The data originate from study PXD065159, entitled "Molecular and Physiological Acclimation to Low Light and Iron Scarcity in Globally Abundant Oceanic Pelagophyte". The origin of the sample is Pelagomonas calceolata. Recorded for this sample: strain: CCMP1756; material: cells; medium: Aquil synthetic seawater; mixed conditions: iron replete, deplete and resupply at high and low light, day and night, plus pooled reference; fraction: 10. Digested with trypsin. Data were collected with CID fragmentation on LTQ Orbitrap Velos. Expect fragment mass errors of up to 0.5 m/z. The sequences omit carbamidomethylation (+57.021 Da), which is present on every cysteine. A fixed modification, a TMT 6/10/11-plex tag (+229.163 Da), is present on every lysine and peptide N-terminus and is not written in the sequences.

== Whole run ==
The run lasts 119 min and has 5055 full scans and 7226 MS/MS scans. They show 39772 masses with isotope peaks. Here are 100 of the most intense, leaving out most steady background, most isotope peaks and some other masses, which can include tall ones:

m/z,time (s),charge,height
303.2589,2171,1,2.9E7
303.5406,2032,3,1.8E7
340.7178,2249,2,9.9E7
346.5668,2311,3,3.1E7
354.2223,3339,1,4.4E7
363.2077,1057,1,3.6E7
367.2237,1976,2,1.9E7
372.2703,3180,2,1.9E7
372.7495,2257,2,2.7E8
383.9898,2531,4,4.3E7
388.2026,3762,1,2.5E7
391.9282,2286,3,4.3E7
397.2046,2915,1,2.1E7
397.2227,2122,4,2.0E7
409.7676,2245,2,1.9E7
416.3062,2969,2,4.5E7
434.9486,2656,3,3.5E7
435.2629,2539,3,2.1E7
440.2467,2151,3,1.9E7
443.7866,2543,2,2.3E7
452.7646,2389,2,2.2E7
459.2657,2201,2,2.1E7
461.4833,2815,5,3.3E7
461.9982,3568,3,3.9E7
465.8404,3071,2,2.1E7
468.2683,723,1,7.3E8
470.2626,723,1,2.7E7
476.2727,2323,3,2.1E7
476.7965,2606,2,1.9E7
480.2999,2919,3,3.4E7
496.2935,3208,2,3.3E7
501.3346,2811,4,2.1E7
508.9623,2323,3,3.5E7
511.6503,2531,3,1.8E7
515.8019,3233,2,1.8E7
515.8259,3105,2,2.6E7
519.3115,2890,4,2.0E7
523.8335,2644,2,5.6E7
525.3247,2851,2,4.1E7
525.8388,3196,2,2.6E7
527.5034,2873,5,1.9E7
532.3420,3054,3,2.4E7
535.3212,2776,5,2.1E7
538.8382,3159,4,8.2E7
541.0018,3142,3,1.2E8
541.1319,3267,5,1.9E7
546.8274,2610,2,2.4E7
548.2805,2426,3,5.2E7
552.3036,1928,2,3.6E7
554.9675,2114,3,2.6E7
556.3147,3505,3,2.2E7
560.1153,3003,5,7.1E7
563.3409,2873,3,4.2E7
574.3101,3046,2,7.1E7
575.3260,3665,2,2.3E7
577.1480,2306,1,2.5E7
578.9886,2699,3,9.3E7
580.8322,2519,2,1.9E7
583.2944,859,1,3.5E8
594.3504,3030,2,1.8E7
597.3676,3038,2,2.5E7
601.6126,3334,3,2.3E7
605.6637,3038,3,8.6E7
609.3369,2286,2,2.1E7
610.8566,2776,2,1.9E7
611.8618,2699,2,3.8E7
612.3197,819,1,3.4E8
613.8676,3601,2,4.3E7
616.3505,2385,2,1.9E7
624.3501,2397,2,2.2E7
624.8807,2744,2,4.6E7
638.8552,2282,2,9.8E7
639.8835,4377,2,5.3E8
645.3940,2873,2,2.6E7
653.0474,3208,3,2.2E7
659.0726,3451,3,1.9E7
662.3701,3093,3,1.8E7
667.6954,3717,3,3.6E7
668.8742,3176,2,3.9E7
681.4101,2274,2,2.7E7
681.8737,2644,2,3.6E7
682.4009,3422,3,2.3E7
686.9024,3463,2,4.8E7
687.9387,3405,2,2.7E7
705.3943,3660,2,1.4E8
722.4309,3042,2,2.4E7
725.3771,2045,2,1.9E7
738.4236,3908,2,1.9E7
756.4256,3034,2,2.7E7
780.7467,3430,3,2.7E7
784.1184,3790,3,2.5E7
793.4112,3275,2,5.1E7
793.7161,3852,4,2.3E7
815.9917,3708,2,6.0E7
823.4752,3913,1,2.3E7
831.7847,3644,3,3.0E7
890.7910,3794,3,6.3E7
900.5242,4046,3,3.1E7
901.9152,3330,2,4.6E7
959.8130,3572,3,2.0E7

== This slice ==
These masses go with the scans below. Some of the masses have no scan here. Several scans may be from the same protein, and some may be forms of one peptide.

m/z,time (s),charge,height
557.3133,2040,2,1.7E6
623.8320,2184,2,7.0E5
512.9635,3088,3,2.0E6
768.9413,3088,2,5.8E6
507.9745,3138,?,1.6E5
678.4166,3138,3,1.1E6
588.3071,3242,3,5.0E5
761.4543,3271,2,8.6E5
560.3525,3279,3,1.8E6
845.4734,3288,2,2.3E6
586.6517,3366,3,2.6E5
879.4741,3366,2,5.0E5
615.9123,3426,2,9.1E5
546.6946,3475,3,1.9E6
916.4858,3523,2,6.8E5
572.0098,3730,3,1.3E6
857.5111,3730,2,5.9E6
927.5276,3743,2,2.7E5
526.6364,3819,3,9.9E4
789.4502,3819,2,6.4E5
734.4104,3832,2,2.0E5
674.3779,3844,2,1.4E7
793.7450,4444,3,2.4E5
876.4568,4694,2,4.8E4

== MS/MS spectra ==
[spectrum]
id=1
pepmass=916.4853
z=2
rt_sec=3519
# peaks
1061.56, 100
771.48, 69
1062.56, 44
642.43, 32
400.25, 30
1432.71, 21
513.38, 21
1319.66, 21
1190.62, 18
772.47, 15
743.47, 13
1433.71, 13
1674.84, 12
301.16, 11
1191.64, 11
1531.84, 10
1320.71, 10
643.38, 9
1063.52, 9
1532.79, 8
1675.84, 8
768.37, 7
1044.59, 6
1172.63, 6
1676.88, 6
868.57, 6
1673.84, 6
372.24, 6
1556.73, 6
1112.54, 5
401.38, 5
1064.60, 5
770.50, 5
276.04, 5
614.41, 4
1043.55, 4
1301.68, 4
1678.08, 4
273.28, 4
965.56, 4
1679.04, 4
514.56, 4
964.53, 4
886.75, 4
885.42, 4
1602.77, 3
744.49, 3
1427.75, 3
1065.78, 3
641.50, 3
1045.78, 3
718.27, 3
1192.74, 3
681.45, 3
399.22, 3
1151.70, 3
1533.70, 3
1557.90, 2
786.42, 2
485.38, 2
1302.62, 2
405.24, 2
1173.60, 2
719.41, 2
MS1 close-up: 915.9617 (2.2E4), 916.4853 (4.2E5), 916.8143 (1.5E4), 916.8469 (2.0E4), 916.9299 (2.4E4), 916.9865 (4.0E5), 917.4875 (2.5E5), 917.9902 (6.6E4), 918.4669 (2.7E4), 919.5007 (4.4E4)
Peptide: AVIEEPPVSFEETR
Certainty: very strong
Other possibilities: nothing close
Fragment annotation:
| m/z | ion |
|---|---|
| 1061.56 | y9 |
| 771.48 | b5 |
| 1062.56 | y9 13C |
| 642.43 | b4 |
| 400.25 | b2 |
| 1432.71 | y12 |
| 513.38 | b3 |
| 1319.66 | y11 |
| 1190.62 | y10 |
| 772.47 | b5 13C |
| 743.47 | a5 |
| 1433.71 | y12 13C |
| 301.16 | b1 |
| 1191.64 | y10 13C |
| 1531.84 | y13 |
| 1320.71 | y11 13C |
| 643.38 | b4 13C |
| 1532.79 | y13 13C |
| 768.37 | y6 |
| 1044.59 | y9-NH3 |
| 1172.63 | y10-H2O |
| 868.57 | b6 |
| 372.24 | a2 |
| 1556.73 | b12 |
| 401.38 | b2 13C |
| 1064.60 | b8 |
| 614.41 | a4 |
| 1043.55 | y9-H2O |
| 1301.68 | y11-H2O |
| 273.28 | a1 |
| 965.56 | b7 |
| 514.56 | b3 13C |
| 964.53 | y8 |
| 1427.75 | b11 |
| 1065.78 | b8 13C |
| 1045.78 | y9-NH3 13C |
| 681.45 | y5 |
| 1151.70 | b9 |
| 1557.90 | b12 13C |
| 485.38 | a3 |
| 405.24 | y3 |

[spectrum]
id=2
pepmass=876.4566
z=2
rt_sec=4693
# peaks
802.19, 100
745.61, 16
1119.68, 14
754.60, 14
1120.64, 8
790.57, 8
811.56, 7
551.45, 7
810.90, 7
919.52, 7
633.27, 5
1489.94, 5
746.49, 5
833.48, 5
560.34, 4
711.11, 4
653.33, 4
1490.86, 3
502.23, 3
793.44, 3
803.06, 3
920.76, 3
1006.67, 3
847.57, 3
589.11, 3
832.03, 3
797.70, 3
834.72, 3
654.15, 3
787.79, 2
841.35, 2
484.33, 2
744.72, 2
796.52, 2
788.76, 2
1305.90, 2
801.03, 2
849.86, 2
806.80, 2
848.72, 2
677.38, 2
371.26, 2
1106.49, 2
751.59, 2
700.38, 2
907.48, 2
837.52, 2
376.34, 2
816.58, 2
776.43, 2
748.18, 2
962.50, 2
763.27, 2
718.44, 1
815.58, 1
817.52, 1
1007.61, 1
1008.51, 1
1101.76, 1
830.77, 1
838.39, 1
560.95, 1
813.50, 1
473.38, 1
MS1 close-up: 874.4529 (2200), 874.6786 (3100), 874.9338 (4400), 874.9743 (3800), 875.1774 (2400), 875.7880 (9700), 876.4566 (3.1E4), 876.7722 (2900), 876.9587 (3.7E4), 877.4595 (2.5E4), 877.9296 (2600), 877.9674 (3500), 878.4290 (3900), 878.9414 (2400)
Peptide: WGGFIESIGEDSIL
Certainty: very strong
Other possibilities: nothing close
Fragment annotation:
| m/z | ion |
|---|---|
| 1119.68 | b8 |
| 754.60 | b12²⁺ |
| 1120.64 | b8 13C |
| 790.57 | b5 |
| 919.52 | b6 |
| 633.27 | y6 |
| 833.48 | y8 |
| 1006.67 | b7 |
| 1007.61 | b7 13C |

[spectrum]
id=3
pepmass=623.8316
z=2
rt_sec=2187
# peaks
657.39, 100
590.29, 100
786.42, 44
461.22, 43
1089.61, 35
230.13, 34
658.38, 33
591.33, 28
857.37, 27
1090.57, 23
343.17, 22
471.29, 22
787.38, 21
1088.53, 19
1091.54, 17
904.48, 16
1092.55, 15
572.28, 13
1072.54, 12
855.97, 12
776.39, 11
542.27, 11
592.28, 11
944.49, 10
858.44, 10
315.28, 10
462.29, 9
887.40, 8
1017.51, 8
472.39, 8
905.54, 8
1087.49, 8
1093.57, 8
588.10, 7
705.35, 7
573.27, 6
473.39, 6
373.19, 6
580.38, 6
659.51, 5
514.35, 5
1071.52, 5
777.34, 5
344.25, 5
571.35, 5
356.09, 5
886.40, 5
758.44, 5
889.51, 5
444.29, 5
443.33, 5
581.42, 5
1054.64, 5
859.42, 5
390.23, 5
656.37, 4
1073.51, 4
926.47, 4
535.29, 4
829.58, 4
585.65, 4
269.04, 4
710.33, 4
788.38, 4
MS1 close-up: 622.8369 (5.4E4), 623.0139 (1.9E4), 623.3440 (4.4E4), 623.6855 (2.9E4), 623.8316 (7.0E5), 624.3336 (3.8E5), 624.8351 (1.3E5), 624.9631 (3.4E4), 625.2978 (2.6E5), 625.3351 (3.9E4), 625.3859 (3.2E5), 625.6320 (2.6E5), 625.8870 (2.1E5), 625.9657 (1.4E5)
Peptide: LQADEASQR
Certainty: very strong
Other possibilities: nothing close
Fragment annotation:
| m/z | ion |
|---|---|
| 657.39 | b4 |
| 590.29 | y5 |
| 786.42 | b5 |
| 461.22 | y4 |
| 658.38 | b4 13C |
| 591.33 | y5 13C |
| 857.37 | b6 |
| 343.17 | b1 |
| 471.29 | b2 |
| 787.38 | b5 13C |
| 904.48 | y8 |
| 572.28 | y5-H2O |
| 1072.54 | b8 |
| 776.39 | y7 |
| 542.27 | b3 |
| 944.49 | b7 |
| 858.44 | b6 13C |
| 315.28 | a1 |
| 462.29 | y4 13C |
| 887.40 | y8-NH3 |
| 472.39 | b2 13C |
| 905.54 | y8 13C |
| 705.35 | y6 |
| 373.19 | y3-NH3 |
| 514.35 | a3 |
| 777.34 | y7 13C |
| 886.40 | y8-H2O |
| 443.33 | a2 |
| 1054.64 | b8-H2O |
| 390.23 | y3 |
| 1073.51 | b8 13C |
| 926.47 | b7-H2O |

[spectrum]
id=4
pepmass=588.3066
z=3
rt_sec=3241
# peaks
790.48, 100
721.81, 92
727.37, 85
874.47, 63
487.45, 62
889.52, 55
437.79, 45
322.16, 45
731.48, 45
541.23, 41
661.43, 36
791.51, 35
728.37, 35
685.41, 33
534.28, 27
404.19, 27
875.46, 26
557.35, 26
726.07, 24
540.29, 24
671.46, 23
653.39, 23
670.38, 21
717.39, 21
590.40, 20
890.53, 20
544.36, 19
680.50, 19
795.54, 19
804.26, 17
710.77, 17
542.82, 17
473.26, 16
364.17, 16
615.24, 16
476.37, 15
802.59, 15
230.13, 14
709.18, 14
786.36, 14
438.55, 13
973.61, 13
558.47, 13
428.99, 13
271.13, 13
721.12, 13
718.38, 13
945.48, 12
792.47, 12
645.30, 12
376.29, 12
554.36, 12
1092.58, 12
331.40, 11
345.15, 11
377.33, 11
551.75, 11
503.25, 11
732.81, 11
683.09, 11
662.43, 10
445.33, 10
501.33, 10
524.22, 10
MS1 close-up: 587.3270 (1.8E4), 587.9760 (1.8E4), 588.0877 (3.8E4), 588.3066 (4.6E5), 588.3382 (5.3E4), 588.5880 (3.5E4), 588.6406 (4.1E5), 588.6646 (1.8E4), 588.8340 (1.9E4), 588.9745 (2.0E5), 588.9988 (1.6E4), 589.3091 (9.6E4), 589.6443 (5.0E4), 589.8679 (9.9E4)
Peptide: FVNAEVFGEHTQR
Certainty: very strong
Other possibilities: nothing close
Fragment annotation:
| m/z | ion |
|---|---|
| 790.48 | b5 |
| 727.37 | y6 |
| 874.47 | y7 |
| 487.45 | y8²⁺ |
| 889.52 | b6 |
| 437.79 | y7²⁺ |
| 541.23 | y4 |
| 661.43 | b4 |
| 791.51 | b5 13C |
| 728.37 | y6 13C |
| 404.19 | y3 |
| 875.46 | y7 13C |
| 671.46 | b10-H2O²⁺ |
| 670.38 | y5 |
| 590.40 | b3 |
| 890.53 | b6 13C |
| 680.50 | b10²⁺ |
| 364.17 | y6²⁺ |
| 476.37 | b2 |
| 973.61 | y8 |
| 551.75 | y9²⁺ |
| 662.43 | b4 13C |
| 445.33 | b6²⁺ |

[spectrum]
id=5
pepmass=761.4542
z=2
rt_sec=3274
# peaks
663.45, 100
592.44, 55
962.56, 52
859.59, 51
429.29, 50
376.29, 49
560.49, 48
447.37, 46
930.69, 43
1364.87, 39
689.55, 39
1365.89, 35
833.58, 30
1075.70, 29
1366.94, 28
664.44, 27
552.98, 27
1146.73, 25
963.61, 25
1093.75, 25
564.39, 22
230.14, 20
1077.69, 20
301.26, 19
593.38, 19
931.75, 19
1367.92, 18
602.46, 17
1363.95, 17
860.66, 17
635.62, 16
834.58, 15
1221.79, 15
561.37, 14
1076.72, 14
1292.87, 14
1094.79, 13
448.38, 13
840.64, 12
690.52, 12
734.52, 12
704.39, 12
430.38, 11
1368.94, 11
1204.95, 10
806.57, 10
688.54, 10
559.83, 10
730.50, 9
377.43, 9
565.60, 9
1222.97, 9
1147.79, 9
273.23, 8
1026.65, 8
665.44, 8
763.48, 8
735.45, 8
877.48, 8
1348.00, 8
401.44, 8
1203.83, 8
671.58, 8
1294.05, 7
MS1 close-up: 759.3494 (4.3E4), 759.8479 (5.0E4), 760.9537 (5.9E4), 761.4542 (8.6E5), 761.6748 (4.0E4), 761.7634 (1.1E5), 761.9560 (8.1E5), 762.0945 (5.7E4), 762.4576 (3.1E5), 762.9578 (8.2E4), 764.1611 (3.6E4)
Peptide: AQYAVAEIAK
Certainty: very strong
Other possibilities: nothing close
Fragment annotation:
| m/z | ion |
|---|---|
| 663.45 | b4 |
| 592.44 | b3 |
| 962.56 | b7 |
| 859.59 | y6 |
| 429.29 | b2 |
| 376.29 | y1 |
| 560.49 | y3 |
| 447.37 | y2 |
| 930.69 | y7 |
| 689.55 | y4 |
| 833.58 | b6 |
| 1075.70 | b8 |
| 664.44 | b4 13C |
| 1146.73 | b9 |
| 963.61 | b7 13C |
| 1093.75 | y8 |
| 564.39 | a3 |
| 301.26 | b1 |
| 593.38 | b3 13C |
| 931.75 | y7 13C |
| 860.66 | y6 13C |
| 834.58 | b6 13C |
| 1221.79 | y9 |
| 561.37 | y3 13C |
| 1094.79 | y8 13C |
| 448.38 | y2 13C |
| 690.52 | y4 13C |
| 734.52 | a5 |
| 377.43 | y1 13C |
| 1222.97 | y9 13C |
| 1147.79 | b9 13C |
| 273.23 | a1 |
| 401.44 | a2 |
| 1203.83 | y9-H2O |
| 671.58 | y4-H2O |

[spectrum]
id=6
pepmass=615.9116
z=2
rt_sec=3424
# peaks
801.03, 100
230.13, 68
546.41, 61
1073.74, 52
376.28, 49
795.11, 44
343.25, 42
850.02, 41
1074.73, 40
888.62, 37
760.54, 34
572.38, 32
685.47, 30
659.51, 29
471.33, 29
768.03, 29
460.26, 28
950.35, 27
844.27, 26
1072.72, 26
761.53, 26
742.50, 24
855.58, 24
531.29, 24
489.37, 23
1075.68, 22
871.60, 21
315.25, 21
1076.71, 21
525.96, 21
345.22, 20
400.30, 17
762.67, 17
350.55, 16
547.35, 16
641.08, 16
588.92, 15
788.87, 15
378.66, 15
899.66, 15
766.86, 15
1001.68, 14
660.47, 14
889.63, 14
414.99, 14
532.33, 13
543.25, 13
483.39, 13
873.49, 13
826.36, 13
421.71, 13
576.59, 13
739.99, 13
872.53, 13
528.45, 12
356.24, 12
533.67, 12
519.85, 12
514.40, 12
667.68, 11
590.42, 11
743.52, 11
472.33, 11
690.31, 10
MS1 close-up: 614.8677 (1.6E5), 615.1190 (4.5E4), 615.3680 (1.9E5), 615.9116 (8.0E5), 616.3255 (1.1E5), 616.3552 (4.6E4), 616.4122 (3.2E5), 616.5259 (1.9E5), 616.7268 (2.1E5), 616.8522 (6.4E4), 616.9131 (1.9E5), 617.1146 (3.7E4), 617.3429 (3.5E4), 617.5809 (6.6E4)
Peptide: IQTLGIK
Certainty: very strong
Other possibilities: nothing close
Fragment annotation:
| m/z | ion |
|---|---|
| 546.41 | y3 |
| 376.28 | y1 |
| 343.25 | b1 |
| 888.62 | y6 |
| 760.54 | y5 |
| 572.38 | b3 |
| 685.47 | b4 |
| 659.51 | y4 |
| 471.33 | b2 |
| 742.50 | b5 |
| 855.58 | b6 |
| 489.37 | y2 |
| 871.60 | y6-NH3 |
| 315.25 | a1 |
| 547.35 | y3 13C |
| 660.47 | y4 13C |
| 889.63 | y6 13C |
| 872.53 | y6-NH3 13C |
| 528.45 | y3-H2O |

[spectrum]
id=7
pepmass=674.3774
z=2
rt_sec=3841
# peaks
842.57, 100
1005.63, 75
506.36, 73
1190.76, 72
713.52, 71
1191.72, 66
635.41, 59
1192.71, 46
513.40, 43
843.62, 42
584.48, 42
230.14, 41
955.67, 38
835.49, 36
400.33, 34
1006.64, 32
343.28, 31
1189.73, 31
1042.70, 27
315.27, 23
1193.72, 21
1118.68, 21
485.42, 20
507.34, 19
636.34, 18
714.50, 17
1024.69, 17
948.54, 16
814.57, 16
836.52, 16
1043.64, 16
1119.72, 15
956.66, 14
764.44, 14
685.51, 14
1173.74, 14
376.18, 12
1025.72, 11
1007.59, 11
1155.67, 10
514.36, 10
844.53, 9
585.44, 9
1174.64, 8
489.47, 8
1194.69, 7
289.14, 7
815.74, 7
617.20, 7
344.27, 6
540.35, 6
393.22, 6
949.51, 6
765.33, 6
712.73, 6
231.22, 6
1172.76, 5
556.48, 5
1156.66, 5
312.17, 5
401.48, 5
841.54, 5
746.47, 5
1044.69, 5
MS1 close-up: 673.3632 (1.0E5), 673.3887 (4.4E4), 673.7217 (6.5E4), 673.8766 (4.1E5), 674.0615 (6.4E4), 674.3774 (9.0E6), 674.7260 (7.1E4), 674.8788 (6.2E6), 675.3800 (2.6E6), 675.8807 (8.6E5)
Peptide: LGLAEELSMR
Certainty: very strong
Other possibilities: nothing close
Fragment annotation:
| m/z | ion |
|---|---|
| 842.57 | b6 |
| 1005.63 | y9 |
| 506.36 | y4 |
| 713.52 | b5 |
| 635.41 | y5 |
| 513.40 | b3 |
| 843.62 | b6 13C |
| 584.48 | b4 |
| 955.67 | b7 |
| 835.49 | y7 |
| 400.33 | b2 |
| 1006.64 | y9 13C |
| 343.28 | b1 |
| 1042.70 | b8 |
| 315.27 | a1 |
| 485.42 | a3 |
| 507.34 | y4 13C |
| 636.34 | y5 13C |
| 714.50 | b5 13C |
| 1024.69 | b8-H2O |
| 948.54 | y8 |
| 814.57 | a6 |
| 836.52 | y7 13C |
| 1043.64 | b8 13C |
| 956.66 | b7 13C |
| 764.44 | y6 |
| 685.51 | a5 |
| 1173.74 | b9 |
| 376.18 | y3-NH3 |
| 1025.72 | b8-H2O 13C |
| 1155.67 | b9-H2O |
| 514.36 | b3 13C |
| 585.44 | b4 13C |
| 1174.64 | b9 13C |
| 489.47 | y4-NH3 |
| 289.14 | y2-NH3 |
| 393.22 | y3 |
| 949.51 | y8 13C |
| 765.33 | y6 13C |
| 556.48 | a4 |
| 1156.66 | b9-H2O 13C |
| 401.48 | b2 13C |
| 746.47 | y6-H2O |

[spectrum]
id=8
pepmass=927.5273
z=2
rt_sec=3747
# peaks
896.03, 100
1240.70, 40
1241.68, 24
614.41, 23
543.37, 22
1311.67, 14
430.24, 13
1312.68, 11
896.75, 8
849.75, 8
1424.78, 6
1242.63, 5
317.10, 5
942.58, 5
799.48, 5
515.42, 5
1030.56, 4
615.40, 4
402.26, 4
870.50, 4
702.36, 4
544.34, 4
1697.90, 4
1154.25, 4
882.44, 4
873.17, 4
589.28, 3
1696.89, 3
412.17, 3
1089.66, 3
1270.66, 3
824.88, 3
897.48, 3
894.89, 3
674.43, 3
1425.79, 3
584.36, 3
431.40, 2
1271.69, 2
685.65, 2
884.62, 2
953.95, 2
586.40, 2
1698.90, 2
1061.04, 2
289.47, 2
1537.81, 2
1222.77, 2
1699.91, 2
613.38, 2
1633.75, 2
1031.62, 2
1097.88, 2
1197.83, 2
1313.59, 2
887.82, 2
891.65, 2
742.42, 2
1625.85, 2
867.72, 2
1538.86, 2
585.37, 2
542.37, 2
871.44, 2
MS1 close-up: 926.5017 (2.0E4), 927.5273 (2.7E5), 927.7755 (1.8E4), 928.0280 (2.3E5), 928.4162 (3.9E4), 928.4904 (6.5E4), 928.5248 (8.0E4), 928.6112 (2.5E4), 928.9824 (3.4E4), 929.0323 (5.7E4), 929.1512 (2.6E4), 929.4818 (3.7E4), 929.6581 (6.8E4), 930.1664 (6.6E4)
Peptide: SLLAPLCAGGTPVAAAR
Certainty: very strong
Other possibilities: nothing close
Fragment annotation:
| m/z | ion |
|---|---|
| 1240.70 | y13 |
| 1241.68 | y13 13C |
| 614.41 | b4 |
| 543.37 | b3 |
| 1311.67 | y14 |
| 430.24 | b2 |
| 1312.68 | y14 13C |
| 1424.78 | y15 |
| 799.48 | y9 |
| 515.42 | a3 |
| 1030.56 | y11 |
| 615.40 | b4 13C |
| 402.26 | a2 |
| 870.50 | y10 |
| 544.34 | b3 13C |
| 412.17 | b2-H2O |
| 1270.66 | b11 |
| 1425.79 | y15 13C |
| 584.36 | y6 |
| 431.40 | b2 13C |
| 1271.69 | b11 13C |
| 586.40 | a4 |
| 1222.77 | y13-H2O |
| 1031.62 | y11 13C |
| 742.42 | y8 |
| 871.44 | y10 13C |

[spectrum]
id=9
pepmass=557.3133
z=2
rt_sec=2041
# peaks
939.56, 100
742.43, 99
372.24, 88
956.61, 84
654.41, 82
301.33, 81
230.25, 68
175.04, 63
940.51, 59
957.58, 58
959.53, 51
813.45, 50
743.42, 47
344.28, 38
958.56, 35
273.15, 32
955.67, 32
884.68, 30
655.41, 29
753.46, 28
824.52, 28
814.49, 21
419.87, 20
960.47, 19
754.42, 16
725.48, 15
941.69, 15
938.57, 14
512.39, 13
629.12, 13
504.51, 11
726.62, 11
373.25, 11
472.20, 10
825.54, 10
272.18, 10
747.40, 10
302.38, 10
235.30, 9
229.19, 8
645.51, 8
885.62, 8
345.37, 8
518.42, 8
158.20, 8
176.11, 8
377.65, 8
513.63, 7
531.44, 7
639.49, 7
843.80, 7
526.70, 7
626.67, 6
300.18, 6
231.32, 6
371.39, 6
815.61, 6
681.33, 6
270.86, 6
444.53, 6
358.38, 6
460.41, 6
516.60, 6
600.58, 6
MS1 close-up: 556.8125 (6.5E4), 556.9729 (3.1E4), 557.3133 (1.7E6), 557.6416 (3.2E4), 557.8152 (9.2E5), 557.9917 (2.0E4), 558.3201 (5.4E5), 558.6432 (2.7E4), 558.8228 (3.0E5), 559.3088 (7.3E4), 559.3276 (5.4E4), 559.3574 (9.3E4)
Peptide: AAPANVADR
Certainty: strong
Other possibilities: nothing close
Fragment annotation:
| m/z | ion |
|---|---|
| 939.56 | b8 |
| 742.43 | y7 |
| 372.24 | b2 |
| 654.41 | b5 |
| 301.33 | b1 |
| 175.04 | y1 |
| 940.51 | b8 13C |
| 813.45 | y8 |
| 743.42 | y7 13C |
| 344.28 | a2 |
| 273.15 | a1 |
| 655.41 | b5 13C |
| 753.46 | b6 |
| 824.52 | b7 |
| 814.49 | y8 13C |
| 754.42 | b6 13C |
| 725.48 | a6 or y7-NH3 |
| 512.39 | a4 |
| 373.25 | b2 13C |
| 825.54 | b7 13C |
| 272.18 | y2-H2O |
| 158.20 | y1-NH3 |
| 460.41 | y4 |

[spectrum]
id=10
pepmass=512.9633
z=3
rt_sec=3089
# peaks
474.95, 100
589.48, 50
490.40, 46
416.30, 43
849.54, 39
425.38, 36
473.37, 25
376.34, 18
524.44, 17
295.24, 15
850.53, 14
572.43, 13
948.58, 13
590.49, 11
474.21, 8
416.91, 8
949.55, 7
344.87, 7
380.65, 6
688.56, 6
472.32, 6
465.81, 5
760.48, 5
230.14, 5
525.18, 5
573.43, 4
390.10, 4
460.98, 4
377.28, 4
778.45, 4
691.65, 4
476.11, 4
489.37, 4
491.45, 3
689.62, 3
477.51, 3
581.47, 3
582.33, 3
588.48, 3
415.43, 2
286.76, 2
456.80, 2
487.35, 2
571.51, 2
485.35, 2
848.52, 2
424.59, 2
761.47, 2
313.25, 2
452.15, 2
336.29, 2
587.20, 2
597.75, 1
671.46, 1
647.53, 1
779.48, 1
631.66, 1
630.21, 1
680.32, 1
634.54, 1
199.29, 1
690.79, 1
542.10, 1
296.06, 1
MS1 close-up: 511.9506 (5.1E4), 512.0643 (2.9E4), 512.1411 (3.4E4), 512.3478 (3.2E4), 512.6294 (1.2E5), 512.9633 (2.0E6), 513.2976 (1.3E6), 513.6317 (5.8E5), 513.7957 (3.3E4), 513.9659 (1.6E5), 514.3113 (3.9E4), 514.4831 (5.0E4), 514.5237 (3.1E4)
Peptide: AGEFGSAVVNK
Certainty: very strong
Other possibilities: nothing close
Fragment annotation:
| m/z | ion |
|---|---|
| 474.95 | b8²⁺ |
| 589.48 | y3 |
| 490.40 | y2 |
| 416.30 | b7-H2O²⁺ |
| 849.54 | b7 |
| 425.38 | b7²⁺ |
| 473.37 | y2-NH3 |
| 376.34 | y1 |
| 524.44 | b9²⁺ |
| 295.24 | y3²⁺ |
| 850.53 | b7 13C |
| 572.43 | y3-NH3 or b10-H2O²⁺ |
| 948.58 | b8 |
| 474.21 | y2-NH3 13C |
| 949.55 | b8 13C |
| 344.87 | y4²⁺ |
| 688.56 | y4 |
| 465.81 | b8-H2O²⁺ |
| 760.48 | b6-H2O |
| 377.28 | y1 13C |
| 778.45 | b6 |
| 491.45 | y2 13C |
| 689.62 | y4 13C |
| 487.35 | b3 |
| 571.51 | y3-H2O |
| 761.47 | b6-H2O 13C |
| 779.48 | b6 13C |

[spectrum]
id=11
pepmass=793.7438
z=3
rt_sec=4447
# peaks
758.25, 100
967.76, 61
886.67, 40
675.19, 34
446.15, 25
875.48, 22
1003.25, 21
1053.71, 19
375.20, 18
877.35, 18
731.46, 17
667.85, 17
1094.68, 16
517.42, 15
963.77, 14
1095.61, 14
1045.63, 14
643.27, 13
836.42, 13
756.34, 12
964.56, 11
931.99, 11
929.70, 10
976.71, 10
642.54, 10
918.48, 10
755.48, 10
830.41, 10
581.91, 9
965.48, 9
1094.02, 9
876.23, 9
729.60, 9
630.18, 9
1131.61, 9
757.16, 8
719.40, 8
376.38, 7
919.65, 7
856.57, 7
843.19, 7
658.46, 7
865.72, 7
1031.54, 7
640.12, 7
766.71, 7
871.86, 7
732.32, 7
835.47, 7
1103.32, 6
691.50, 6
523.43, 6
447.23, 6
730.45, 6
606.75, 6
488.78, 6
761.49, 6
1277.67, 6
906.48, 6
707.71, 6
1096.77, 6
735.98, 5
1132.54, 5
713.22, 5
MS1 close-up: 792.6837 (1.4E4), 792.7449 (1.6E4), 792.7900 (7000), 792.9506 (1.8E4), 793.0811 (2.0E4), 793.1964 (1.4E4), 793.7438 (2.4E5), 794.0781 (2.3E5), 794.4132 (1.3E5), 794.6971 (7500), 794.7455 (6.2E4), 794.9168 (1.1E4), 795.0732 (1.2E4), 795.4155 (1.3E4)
Peptide: AAFSIADADADALQCIAATVR
Certainty: strong
Other possibilities: nothing close
Fragment annotation:
| m/z | ion |
|---|---|
| 967.76 | b17²⁺ |
| 675.19 | b12²⁺ |
| 446.15 | y4 |
| 875.48 | b15²⁺ |
| 1003.25 | b18²⁺ |
| 1053.71 | b19²⁺ |
| 375.20 | y3 |
| 731.46 | b13²⁺ |
| 517.42 | y5 |
| 931.99 | b16²⁺ |
| 976.71 | b8 |
| 918.48 | y8 |
| 581.91 | b10²⁺ |
| 630.18 | y6 or b11-H2O²⁺ |
| 719.40 | b5 |
| 919.65 | y8 13C |
| 1103.32 | b20²⁺ |
| 691.50 | a5 |
| 447.23 | y4 13C |
| 1277.67 | b11 |

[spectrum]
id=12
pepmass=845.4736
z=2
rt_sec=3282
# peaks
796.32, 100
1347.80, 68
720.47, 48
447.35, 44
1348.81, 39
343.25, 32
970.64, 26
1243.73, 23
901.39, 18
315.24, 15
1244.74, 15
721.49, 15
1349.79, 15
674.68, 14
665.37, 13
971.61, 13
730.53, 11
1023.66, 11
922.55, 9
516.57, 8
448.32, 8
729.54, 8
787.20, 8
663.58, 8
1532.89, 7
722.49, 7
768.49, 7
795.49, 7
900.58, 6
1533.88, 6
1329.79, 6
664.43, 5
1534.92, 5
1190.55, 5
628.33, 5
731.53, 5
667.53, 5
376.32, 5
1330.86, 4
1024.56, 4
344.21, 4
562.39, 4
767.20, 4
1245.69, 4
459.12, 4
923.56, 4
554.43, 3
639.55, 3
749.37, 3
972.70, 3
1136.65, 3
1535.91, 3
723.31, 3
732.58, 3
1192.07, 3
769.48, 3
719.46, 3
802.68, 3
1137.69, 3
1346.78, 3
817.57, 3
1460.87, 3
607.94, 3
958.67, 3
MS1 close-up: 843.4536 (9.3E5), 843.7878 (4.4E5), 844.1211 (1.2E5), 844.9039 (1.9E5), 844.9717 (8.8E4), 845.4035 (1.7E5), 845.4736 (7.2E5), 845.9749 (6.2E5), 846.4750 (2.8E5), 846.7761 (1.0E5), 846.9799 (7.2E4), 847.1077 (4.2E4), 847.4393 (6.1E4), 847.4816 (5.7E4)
Peptide: IPNLTSDGTDAK
Certainty: very strong
Other possibilities: nothing close
Fragment annotation:
| m/z | ion |
|---|---|
| 1347.80 | y11 |
| 720.47 | y5 |
| 447.35 | y2 |
| 1348.81 | y11 13C |
| 343.25 | b1 |
| 970.64 | b7 |
| 1243.73 | b10 |
| 315.24 | a1 |
| 1244.74 | b10 13C |
| 721.49 | y5 13C |
| 674.68 | y11²⁺ |
| 665.37 | y11-H2O²⁺ |
| 971.61 | b7 13C |
| 1023.66 | y8 |
| 922.55 | y7 |
| 448.32 | y2 13C |
| 663.58 | y4 |
| 768.49 | b5 |
| 1329.79 | y11-H2O |
| 667.53 | b4 |
| 376.32 | y1 |
| 1330.86 | y11-H2O 13C |
| 1024.56 | y8 13C |
| 562.39 | y3 |
| 923.56 | y7 13C |
| 554.43 | b3 |
| 639.55 | a4 |
| 1136.65 | y9 |
| 769.48 | b5 13C |
| 1137.69 | y9 13C |
| 817.57 | y6-H2O |

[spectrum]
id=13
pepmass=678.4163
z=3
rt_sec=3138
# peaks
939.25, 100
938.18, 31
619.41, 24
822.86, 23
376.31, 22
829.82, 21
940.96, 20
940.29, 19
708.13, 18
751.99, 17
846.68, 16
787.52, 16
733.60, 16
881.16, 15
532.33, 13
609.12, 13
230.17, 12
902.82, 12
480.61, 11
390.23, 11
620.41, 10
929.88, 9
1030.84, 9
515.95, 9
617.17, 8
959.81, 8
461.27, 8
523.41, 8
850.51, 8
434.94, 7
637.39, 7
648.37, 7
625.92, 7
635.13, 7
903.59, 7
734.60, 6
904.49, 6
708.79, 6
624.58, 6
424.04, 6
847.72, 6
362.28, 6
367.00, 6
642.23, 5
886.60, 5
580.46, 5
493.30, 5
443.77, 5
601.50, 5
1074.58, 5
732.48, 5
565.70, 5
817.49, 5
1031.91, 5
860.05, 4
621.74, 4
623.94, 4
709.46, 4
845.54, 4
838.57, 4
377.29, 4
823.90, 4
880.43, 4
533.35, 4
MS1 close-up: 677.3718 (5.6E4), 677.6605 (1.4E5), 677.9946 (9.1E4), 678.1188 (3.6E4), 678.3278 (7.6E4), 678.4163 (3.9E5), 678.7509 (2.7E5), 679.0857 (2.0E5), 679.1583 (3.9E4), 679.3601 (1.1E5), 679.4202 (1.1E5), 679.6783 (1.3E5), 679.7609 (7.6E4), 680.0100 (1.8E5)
Peptide: CAASPTSVALLKK
Certainty: very strong
Other possibilities: nothing close
Fragment annotation:
| m/z | ion |
|---|---|
| 619.41 | b4 |
| 822.86 | y12²⁺ |
| 376.31 | y1 |
| 829.82 | b12²⁺ |
| 708.13 | y9²⁺ |
| 846.68 | y3 |
| 733.60 | y2 |
| 532.33 | b3 |
| 609.12 | y7²⁺ |
| 480.61 | y4²⁺ |
| 390.23 | b1 |
| 620.41 | b4 13C |
| 1030.84 | y5 |
| 515.95 | y5²⁺ |
| 959.81 | y4 |
| 461.27 | b2 |
| 734.60 | y2 13C |
| 847.72 | y3 13C |
| 362.28 | a1 |
| 493.30 | b8-H2O²⁺ |
| 443.77 | b7-H2O²⁺ |
| 1074.58 | b9 |
| 565.70 | y6²⁺ |
| 817.49 | b6 |
| 1031.91 | y5 13C |
| 377.29 | y1 13C |
| 533.35 | b3 13C |

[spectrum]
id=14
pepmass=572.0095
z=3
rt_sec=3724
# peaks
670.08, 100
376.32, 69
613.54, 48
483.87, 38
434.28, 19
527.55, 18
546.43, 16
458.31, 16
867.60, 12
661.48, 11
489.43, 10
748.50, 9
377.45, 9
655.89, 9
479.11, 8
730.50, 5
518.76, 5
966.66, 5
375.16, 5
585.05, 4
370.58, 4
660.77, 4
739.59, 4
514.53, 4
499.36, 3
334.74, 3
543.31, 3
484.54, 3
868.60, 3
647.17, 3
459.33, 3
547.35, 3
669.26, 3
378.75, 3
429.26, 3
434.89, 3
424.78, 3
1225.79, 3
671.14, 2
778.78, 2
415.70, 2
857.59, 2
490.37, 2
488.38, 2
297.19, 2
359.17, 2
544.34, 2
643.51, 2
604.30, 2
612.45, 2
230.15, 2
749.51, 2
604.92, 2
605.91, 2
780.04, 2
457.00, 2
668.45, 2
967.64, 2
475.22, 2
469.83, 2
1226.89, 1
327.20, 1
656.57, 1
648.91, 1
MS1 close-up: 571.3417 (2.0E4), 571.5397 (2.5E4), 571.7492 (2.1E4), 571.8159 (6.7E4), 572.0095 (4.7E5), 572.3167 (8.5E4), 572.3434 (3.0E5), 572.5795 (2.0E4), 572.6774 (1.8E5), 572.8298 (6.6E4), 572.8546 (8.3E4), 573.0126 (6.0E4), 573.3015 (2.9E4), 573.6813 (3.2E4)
Peptide: IDLPAQVSDGIK
Certainty: very strong
Other possibilities: nothing close
Fragment annotation:
| m/z | ion |
|---|---|
| 670.08 | b11²⁺ |
| 376.32 | y1 |
| 613.54 | b10²⁺ |
| 483.87 | b7²⁺ |
| 434.28 | b6²⁺ |
| 527.55 | b8²⁺ |
| 546.43 | y3 |
| 458.31 | b2 |
| 867.60 | b6 |
| 661.48 | y4 |
| 489.43 | y2 |
| 748.50 | y5 |
| 377.45 | y1 13C |
| 730.50 | y5-H2O |
| 966.66 | b7 |
| 585.05 | b9²⁺ |
| 739.59 | b5 |
| 868.60 | b6 13C |
| 459.33 | b2 13C |
| 547.35 | y3 13C |
| 1225.79 | b10 |
| 490.37 | y2 13C |
| 488.38 | y7²⁺ |
| 749.51 | y5 13C |
| 668.45 | b4 |
| 967.64 | b7 13C |
| 1226.89 | b10 13C |

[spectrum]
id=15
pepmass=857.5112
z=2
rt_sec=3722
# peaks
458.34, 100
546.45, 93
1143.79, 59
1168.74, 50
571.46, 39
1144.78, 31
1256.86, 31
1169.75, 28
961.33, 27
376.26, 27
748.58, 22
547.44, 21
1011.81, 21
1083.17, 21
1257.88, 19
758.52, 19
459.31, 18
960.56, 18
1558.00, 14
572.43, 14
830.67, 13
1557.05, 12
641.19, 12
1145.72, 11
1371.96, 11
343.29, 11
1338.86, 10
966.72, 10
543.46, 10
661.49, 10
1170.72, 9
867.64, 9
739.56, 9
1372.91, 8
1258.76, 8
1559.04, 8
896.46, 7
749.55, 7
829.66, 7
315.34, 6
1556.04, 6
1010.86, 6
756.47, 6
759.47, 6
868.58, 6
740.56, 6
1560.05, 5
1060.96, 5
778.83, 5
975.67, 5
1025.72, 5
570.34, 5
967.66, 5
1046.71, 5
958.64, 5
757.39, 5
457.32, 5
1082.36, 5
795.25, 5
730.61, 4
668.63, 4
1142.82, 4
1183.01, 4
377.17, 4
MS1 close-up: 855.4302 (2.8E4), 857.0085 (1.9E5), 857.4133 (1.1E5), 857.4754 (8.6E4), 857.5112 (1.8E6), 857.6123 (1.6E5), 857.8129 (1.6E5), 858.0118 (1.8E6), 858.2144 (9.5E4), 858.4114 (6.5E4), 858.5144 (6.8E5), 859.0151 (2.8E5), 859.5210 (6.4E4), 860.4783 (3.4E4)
Same neutral mass as scan 14, in a different charge state and at about the same time. Recurring here: scan 14's b4, b5, b6, b7, y1, y3, y4 and y5.
Peptide: IDLPAQVSDGIK
Certainty: very strong
Other possibilities: nothing close
Fragment annotation:
| m/z | ion |
|---|---|
| 458.34 | b2 |
| 546.45 | y3 |
| 1143.79 | y9 |
| 1168.74 | b9 |
| 571.46 | b3 |
| 1144.78 | y9 13C |
| 1256.86 | y10 |
| 1169.75 | b9 13C |
| 376.26 | y1 |
| 748.58 | y5 |
| 547.44 | y3 13C |
| 1257.88 | y10 13C |
| 459.31 | b2 13C |
| 1371.96 | y11 |
| 343.29 | b1 |
| 1338.86 | b11 |
| 966.72 | b7 |
| 543.46 | a3 |
| 661.49 | y4 |
| 867.64 | b6 |
| 739.56 | b5 |
| 1372.91 | y11 13C |
| 749.55 | y5 13C |
| 829.66 | y6-H2O |
| 315.34 | a1 |
| 868.58 | b6 13C |
| 975.67 | y7 |
| 1025.72 | a8 |
| 967.66 | b7 13C |
| 1046.71 | y8 |
| 958.64 | y7-NH3 |
| 730.61 | y5-H2O |
| 668.63 | b4 |
| 377.17 | y1 13C |

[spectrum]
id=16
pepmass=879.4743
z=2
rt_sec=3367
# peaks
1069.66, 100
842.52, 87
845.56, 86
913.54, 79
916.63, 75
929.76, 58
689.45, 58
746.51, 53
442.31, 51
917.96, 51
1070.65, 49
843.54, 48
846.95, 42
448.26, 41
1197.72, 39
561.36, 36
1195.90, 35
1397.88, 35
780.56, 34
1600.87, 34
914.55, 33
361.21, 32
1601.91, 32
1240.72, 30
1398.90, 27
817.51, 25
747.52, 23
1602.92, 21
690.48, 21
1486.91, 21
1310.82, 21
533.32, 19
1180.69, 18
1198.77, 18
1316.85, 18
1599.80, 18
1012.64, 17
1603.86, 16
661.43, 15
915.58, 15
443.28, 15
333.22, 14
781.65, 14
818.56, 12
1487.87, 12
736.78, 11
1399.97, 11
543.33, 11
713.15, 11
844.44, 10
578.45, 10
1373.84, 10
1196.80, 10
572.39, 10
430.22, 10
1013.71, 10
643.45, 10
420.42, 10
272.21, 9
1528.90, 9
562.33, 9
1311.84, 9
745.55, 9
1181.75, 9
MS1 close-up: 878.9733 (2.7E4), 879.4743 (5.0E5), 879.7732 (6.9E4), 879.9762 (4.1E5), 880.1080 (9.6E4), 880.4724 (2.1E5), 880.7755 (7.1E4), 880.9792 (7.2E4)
Peptide: MSLQGVAPSSEGIPR
Certainty: very strong
Other possibilities: nothing close
Fragment annotation:
| m/z | ion |
|---|---|
| 1069.66 | y11 |
| 842.52 | y8 |
| 845.56 | b6 |
| 913.54 | y9 |
| 916.63 | b7 |
| 689.45 | b4 |
| 746.51 | b5 |
| 442.31 | y4 |
| 1070.65 | y11 13C |
| 843.54 | y8 13C |
| 448.26 | b2 |
| 1197.72 | y12 |
| 561.36 | b3 |
| 1397.88 | y14 |
| 914.55 | y9 13C |
| 361.21 | b1 |
| 1398.90 | y14 13C |
| 817.51 | a6 |
| 747.52 | b5 13C |
| 690.48 | b4 13C |
| 1486.91 | b13 |
| 1310.82 | y13 |
| 533.32 | a3 |
| 1180.69 | y12-NH3 |
| 1198.77 | y12 13C |
| 1316.85 | b11 |
| 1012.64 | y10 |
| 661.43 | a4 |
| 443.28 | y4 13C |
| 333.22 | a1 |
| 1487.87 | b13 13C |
| 543.33 | b3-H2O |
| 1373.84 | b12 |
| 430.22 | b2-H2O |
| 420.42 | a2 |
| 272.21 | y2 |
| 562.33 | b3 13C |
| 1311.84 | y13 13C |
| 745.55 | y7 |
| 1181.75 | y12-NH3 13C |

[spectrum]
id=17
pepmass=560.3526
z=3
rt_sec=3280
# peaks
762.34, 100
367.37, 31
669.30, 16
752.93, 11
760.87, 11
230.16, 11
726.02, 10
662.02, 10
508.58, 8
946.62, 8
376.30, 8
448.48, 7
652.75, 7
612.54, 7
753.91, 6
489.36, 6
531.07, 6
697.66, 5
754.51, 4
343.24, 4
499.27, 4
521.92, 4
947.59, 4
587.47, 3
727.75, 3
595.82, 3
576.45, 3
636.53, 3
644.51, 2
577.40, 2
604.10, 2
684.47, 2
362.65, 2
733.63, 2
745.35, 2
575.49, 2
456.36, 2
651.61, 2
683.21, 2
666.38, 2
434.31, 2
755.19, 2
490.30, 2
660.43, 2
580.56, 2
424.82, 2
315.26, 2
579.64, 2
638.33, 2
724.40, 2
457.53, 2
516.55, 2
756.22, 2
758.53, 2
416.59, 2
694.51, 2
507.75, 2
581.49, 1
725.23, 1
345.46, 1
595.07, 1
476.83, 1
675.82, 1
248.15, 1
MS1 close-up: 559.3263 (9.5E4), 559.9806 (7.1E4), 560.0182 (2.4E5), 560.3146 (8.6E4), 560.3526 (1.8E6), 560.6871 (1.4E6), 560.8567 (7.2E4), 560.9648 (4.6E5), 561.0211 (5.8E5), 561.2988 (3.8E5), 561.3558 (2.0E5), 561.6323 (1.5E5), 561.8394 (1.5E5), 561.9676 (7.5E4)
Peptide: LLNNFDKK
Certainty: moderate
Other possibilities: nothing close
Fragment annotation:
| m/z | ion |
|---|---|
| 367.37 | y2²⁺ |
| 669.30 | y7²⁺ |
| 946.62 | b6 |
| 376.30 | y1 |
| 612.54 | y6²⁺ |
| 343.24 | b1 |
| 947.59 | b6 13C |
| 684.47 | b4 |
| 733.63 | y2 |
| 456.36 | b2 |

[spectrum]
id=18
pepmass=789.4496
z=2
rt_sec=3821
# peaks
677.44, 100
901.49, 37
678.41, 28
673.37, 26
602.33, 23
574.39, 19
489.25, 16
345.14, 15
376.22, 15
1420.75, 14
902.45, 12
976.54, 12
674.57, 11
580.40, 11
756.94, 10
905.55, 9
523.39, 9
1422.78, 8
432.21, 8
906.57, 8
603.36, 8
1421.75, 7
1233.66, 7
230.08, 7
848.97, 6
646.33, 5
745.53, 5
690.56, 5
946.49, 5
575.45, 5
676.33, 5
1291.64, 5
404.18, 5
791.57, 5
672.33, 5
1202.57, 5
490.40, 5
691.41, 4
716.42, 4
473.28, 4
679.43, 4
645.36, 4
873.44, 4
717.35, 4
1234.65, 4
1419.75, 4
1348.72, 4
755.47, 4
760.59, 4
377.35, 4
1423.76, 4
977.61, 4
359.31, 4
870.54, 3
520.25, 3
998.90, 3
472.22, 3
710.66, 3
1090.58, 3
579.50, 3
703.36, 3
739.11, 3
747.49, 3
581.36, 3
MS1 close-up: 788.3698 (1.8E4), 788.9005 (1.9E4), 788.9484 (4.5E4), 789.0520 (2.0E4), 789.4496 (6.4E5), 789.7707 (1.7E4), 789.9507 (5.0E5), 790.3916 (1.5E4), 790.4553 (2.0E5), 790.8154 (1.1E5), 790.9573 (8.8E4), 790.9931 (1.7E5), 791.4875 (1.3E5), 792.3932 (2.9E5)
Peptide: DSGLADLPGFK
Certainty: very strong
Other possibilities: nothing close
Fragment annotation:
| m/z | ion |
|---|---|
| 677.44 | y4 |
| 901.49 | b7 |
| 678.41 | y4 13C |
| 673.37 | b5 |
| 602.33 | b4 |
| 574.39 | a4 |
| 489.25 | b3 |
| 345.14 | b1 |
| 376.22 | y1 |
| 902.45 | b7 13C |
| 976.54 | y7 |
| 580.40 | y3 |
| 905.55 | y6 |
| 523.39 | y2 |
| 432.21 | b2 |
| 603.36 | b4 13C |
| 1233.66 | y10 |
| 404.18 | a2 |
| 1202.57 | b10 |
| 490.40 | b3 13C |
| 645.36 | a5 |
| 873.44 | a7 |
| 1234.65 | y10 13C |
| 377.35 | y1 13C |
| 977.61 | y7 13C |
| 359.31 | y1-NH3 |
| 472.22 | b3-NH3 |
| 581.36 | y3 13C |

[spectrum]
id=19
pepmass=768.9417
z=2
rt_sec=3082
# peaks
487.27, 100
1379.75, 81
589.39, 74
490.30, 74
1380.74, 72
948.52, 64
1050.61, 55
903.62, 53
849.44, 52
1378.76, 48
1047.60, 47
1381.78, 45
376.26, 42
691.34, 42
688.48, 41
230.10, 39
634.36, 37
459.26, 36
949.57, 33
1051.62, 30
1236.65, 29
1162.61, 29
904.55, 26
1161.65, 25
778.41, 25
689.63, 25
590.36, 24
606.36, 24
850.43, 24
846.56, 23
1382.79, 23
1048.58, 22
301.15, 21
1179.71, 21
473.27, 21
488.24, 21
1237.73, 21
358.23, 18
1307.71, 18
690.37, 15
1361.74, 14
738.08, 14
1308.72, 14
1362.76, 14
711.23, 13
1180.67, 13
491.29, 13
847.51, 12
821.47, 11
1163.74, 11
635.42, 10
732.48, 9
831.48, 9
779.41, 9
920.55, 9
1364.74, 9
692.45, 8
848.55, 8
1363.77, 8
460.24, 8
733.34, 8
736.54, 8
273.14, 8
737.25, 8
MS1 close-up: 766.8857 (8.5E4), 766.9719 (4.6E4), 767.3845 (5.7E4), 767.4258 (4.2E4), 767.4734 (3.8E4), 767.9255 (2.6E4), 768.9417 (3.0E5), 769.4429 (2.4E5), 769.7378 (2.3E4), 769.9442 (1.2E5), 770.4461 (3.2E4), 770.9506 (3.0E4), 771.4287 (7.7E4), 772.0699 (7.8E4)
Same neutral mass as scan 10, at another charge and at about the same time. Shared peaks include that scan's b3, b6, b7, b8, y1, y2, y3 and y4.
Peptide: AGEFGSAVVNK
Certainty: very strong
Other possibilities: nothing close
Fragment annotation:
| m/z | ion |
|---|---|
| 487.27 | b3 |
| 589.39 | y3 |
| 490.30 | y2 |
| 948.52 | b8 |
| 1050.61 | y8 |
| 903.62 | y7 |
| 849.44 | b7 |
| 1047.60 | b9 |
| 376.26 | y1 |
| 691.34 | b5 |
| 688.48 | y4 |
| 634.36 | b4 |
| 459.26 | a3 |
| 949.57 | b8 13C |
| 1051.62 | y8 13C |
| 1236.65 | y10 |
| 1162.61 | y9-NH3 |
| 904.55 | y7 13C |
| 1161.65 | b10 |
| 778.41 | b6 |
| 606.36 | a4 |
| 850.43 | b7 13C |
| 846.56 | y6 |
| 1048.58 | b9 13C |
| 301.15 | b1 |
| 1179.71 | y9 |
| 473.27 | y2-NH3 |
| 488.24 | b3 13C |
| 1237.73 | y10 13C |
| 358.23 | b2 |
| 1180.67 | y9 13C |
| 491.29 | y2 13C |
| 847.51 | y6 13C |
| 821.47 | a7 |
| 1163.74 | y9-NH3 13C |
| 635.42 | b4 13C |
| 831.48 | b7-H2O |
| 779.41 | b6 13C |
| 920.55 | a8 |
| 692.45 | b5 13C |
| 273.14 | a1 |

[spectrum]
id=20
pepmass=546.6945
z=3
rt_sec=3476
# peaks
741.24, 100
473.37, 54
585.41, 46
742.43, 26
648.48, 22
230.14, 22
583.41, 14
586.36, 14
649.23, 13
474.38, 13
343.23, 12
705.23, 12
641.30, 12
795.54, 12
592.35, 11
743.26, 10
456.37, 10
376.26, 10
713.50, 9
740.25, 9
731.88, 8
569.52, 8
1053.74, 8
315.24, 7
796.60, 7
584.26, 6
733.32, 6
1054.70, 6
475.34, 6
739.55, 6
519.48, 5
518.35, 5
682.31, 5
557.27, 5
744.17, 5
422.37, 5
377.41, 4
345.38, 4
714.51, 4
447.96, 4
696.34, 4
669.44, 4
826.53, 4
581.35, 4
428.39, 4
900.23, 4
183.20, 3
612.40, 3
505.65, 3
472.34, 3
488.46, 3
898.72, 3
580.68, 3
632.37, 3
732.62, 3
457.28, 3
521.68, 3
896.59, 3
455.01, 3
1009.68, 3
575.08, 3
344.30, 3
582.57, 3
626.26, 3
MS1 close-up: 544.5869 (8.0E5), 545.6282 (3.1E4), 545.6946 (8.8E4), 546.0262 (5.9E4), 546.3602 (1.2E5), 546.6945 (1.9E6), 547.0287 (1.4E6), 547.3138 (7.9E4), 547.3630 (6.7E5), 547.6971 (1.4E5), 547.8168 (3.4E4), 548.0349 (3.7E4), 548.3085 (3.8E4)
Peptide: LLEPIITRPK
Certainty: very strong
Other possibilities: nothing close
Fragment annotation:
| m/z | ion |
|---|---|
| 473.37 | y2 |
| 585.41 | b3 |
| 648.48 | y9²⁺ |
| 586.36 | b3 13C |
| 474.38 | y2 13C |
| 343.23 | b1 |
| 795.54 | b5 |
| 592.35 | y8²⁺ |
| 456.37 | b2 |
| 376.26 | y1 |
| 713.50 | y4-NH3 |
| 1053.74 | y7 |
| 796.60 | b5 13C |
| 1054.70 | y7 13C |
| 422.37 | y5²⁺ |
| 714.51 | y4-NH3 13C |
| 826.53 | y5-NH3 |
| 428.39 | a2 |
| 612.40 | y3-NH3 |
| 457.28 | b2 13C |
| 455.01 | b6²⁺ |
| 1009.68 | b7 |

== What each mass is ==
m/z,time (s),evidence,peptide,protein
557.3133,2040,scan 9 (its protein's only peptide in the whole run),AAPANVADR,Pyrophosphate--fructose 6-phosphate 1-phosphotransferase (A0A8J2T286) (rests on one peptide)
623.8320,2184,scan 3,LQADEASQR,PH domain-containing protein (A0A8J2WX48)
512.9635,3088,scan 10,AGEFGSAVVNK,H(+)-exporting diphosphatase (A0A8J2SDE3)
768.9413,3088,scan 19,AGEFGSAVVNK,H(+)-exporting diphosphatase (A0A8J2SDE3)
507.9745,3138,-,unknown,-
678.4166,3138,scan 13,CAASPTSVALLKK,"NAD(P) transhydrogenase, mitochondrial (A0A7S3ZS77)"
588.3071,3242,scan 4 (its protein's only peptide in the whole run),FVNAEVFGEHTQR,Ubiquitin-like protease family profile domain-containing protein (A0A8J2T146) (rests on one peptide)
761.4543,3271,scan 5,AQYAVAEIAK,"NAD(P) transhydrogenase, mitochondrial (A0A7S3ZS77)"
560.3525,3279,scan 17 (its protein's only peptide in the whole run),LLNNFDKK (uncertain),"Uncharacterized protein (A0A7S3ZR67), if the peptide is right (rests on one peptide)"
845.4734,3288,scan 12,IPNLTSDGTDAK,Arginine kinase (A0A8J2WWC0)
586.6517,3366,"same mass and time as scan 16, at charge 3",MSLQGVAPSSEGIPR,TRAF3-interacting protein 1 (A0A8J2SVM5)
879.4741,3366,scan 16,MSLQGVAPSSEGIPR,TRAF3-interacting protein 1 (A0A8J2SVM5)
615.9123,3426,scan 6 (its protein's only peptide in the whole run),IQTLGIK,Centrosomal protein CEP104 N-terminal domain-containing protein (A0A8J2SXI5) (rests on one peptide)
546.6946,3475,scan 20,LLEPIITRPK,TRAF3-interacting protein 1 (A0A8J2SVM5)
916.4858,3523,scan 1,AVIEEPPVSFEETR,PH domain-containing protein (A0A8J2WX48)
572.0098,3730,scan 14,IDLPAQVSDGIK,H(+)-exporting diphosphatase (A0A8J2SDE3)
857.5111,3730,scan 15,IDLPAQVSDGIK,H(+)-exporting diphosphatase (A0A8J2SDE3)
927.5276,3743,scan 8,SLLAPLCAGGTPVAAAR,PH domain-containing protein (A0A8J2WX48)
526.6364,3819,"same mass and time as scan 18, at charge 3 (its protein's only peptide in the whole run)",DSGLADLPGFK,ABM domain-containing protein (A0A8J2SP85) (rests on one peptide)
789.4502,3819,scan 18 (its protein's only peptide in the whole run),DSGLADLPGFK,ABM domain-containing protein (A0A8J2SP85) (rests on one peptide)
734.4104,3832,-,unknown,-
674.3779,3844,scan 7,LGLAEELSMR,Arginine kinase (A0A8J2WWC0)
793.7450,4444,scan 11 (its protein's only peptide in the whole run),AAFSIADADADALQCIAATVR,Protein kinase domain-containing protein (A0A8J2WX76) (rests on one peptide)
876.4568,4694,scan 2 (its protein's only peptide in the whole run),WGGFIESIGEDSIL,Uncharacterized protein (A0A7S4EA47) (rests on one peptide)

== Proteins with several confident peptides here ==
- Scans 1, 3 and 8: 3 peptides of PH domain-containing protein (PECAL_2P24910, A0A8J2WX48). These scans cover residues 102-118, 461-474 and 1239-1247 of its 1712 residues.
- Scans 5 and 13: 2 peptides of NAD(P) transhydrogenase, mitochondrial (PCAL00307_LOCUS7418, A0A7S3ZS77). These scans cover residues 42-54 and 895-904 of its 1037 residues.
- Scans 7 and 12: 2 peptides of Arginine kinase (PECAL_2P14580, A0A8J2WWC0). These scans cover residues 114-123 and 301-312 of its 378 residues.
- Scans 10, 14, 15 and 19: 2 peptides of H(+)-exporting diphosphatase (PECAL_2P14080, A0A8J2SDE3). These scans cover residues 37-48 and 120-130 of its 134 residues.
- Scans 16 and 20: 2 peptides of TRAF3-interacting protein 1 (PECAL_4P09260, A0A8J2SVM5). These scans cover residues 118-132 and 208-217 of its 626 residues.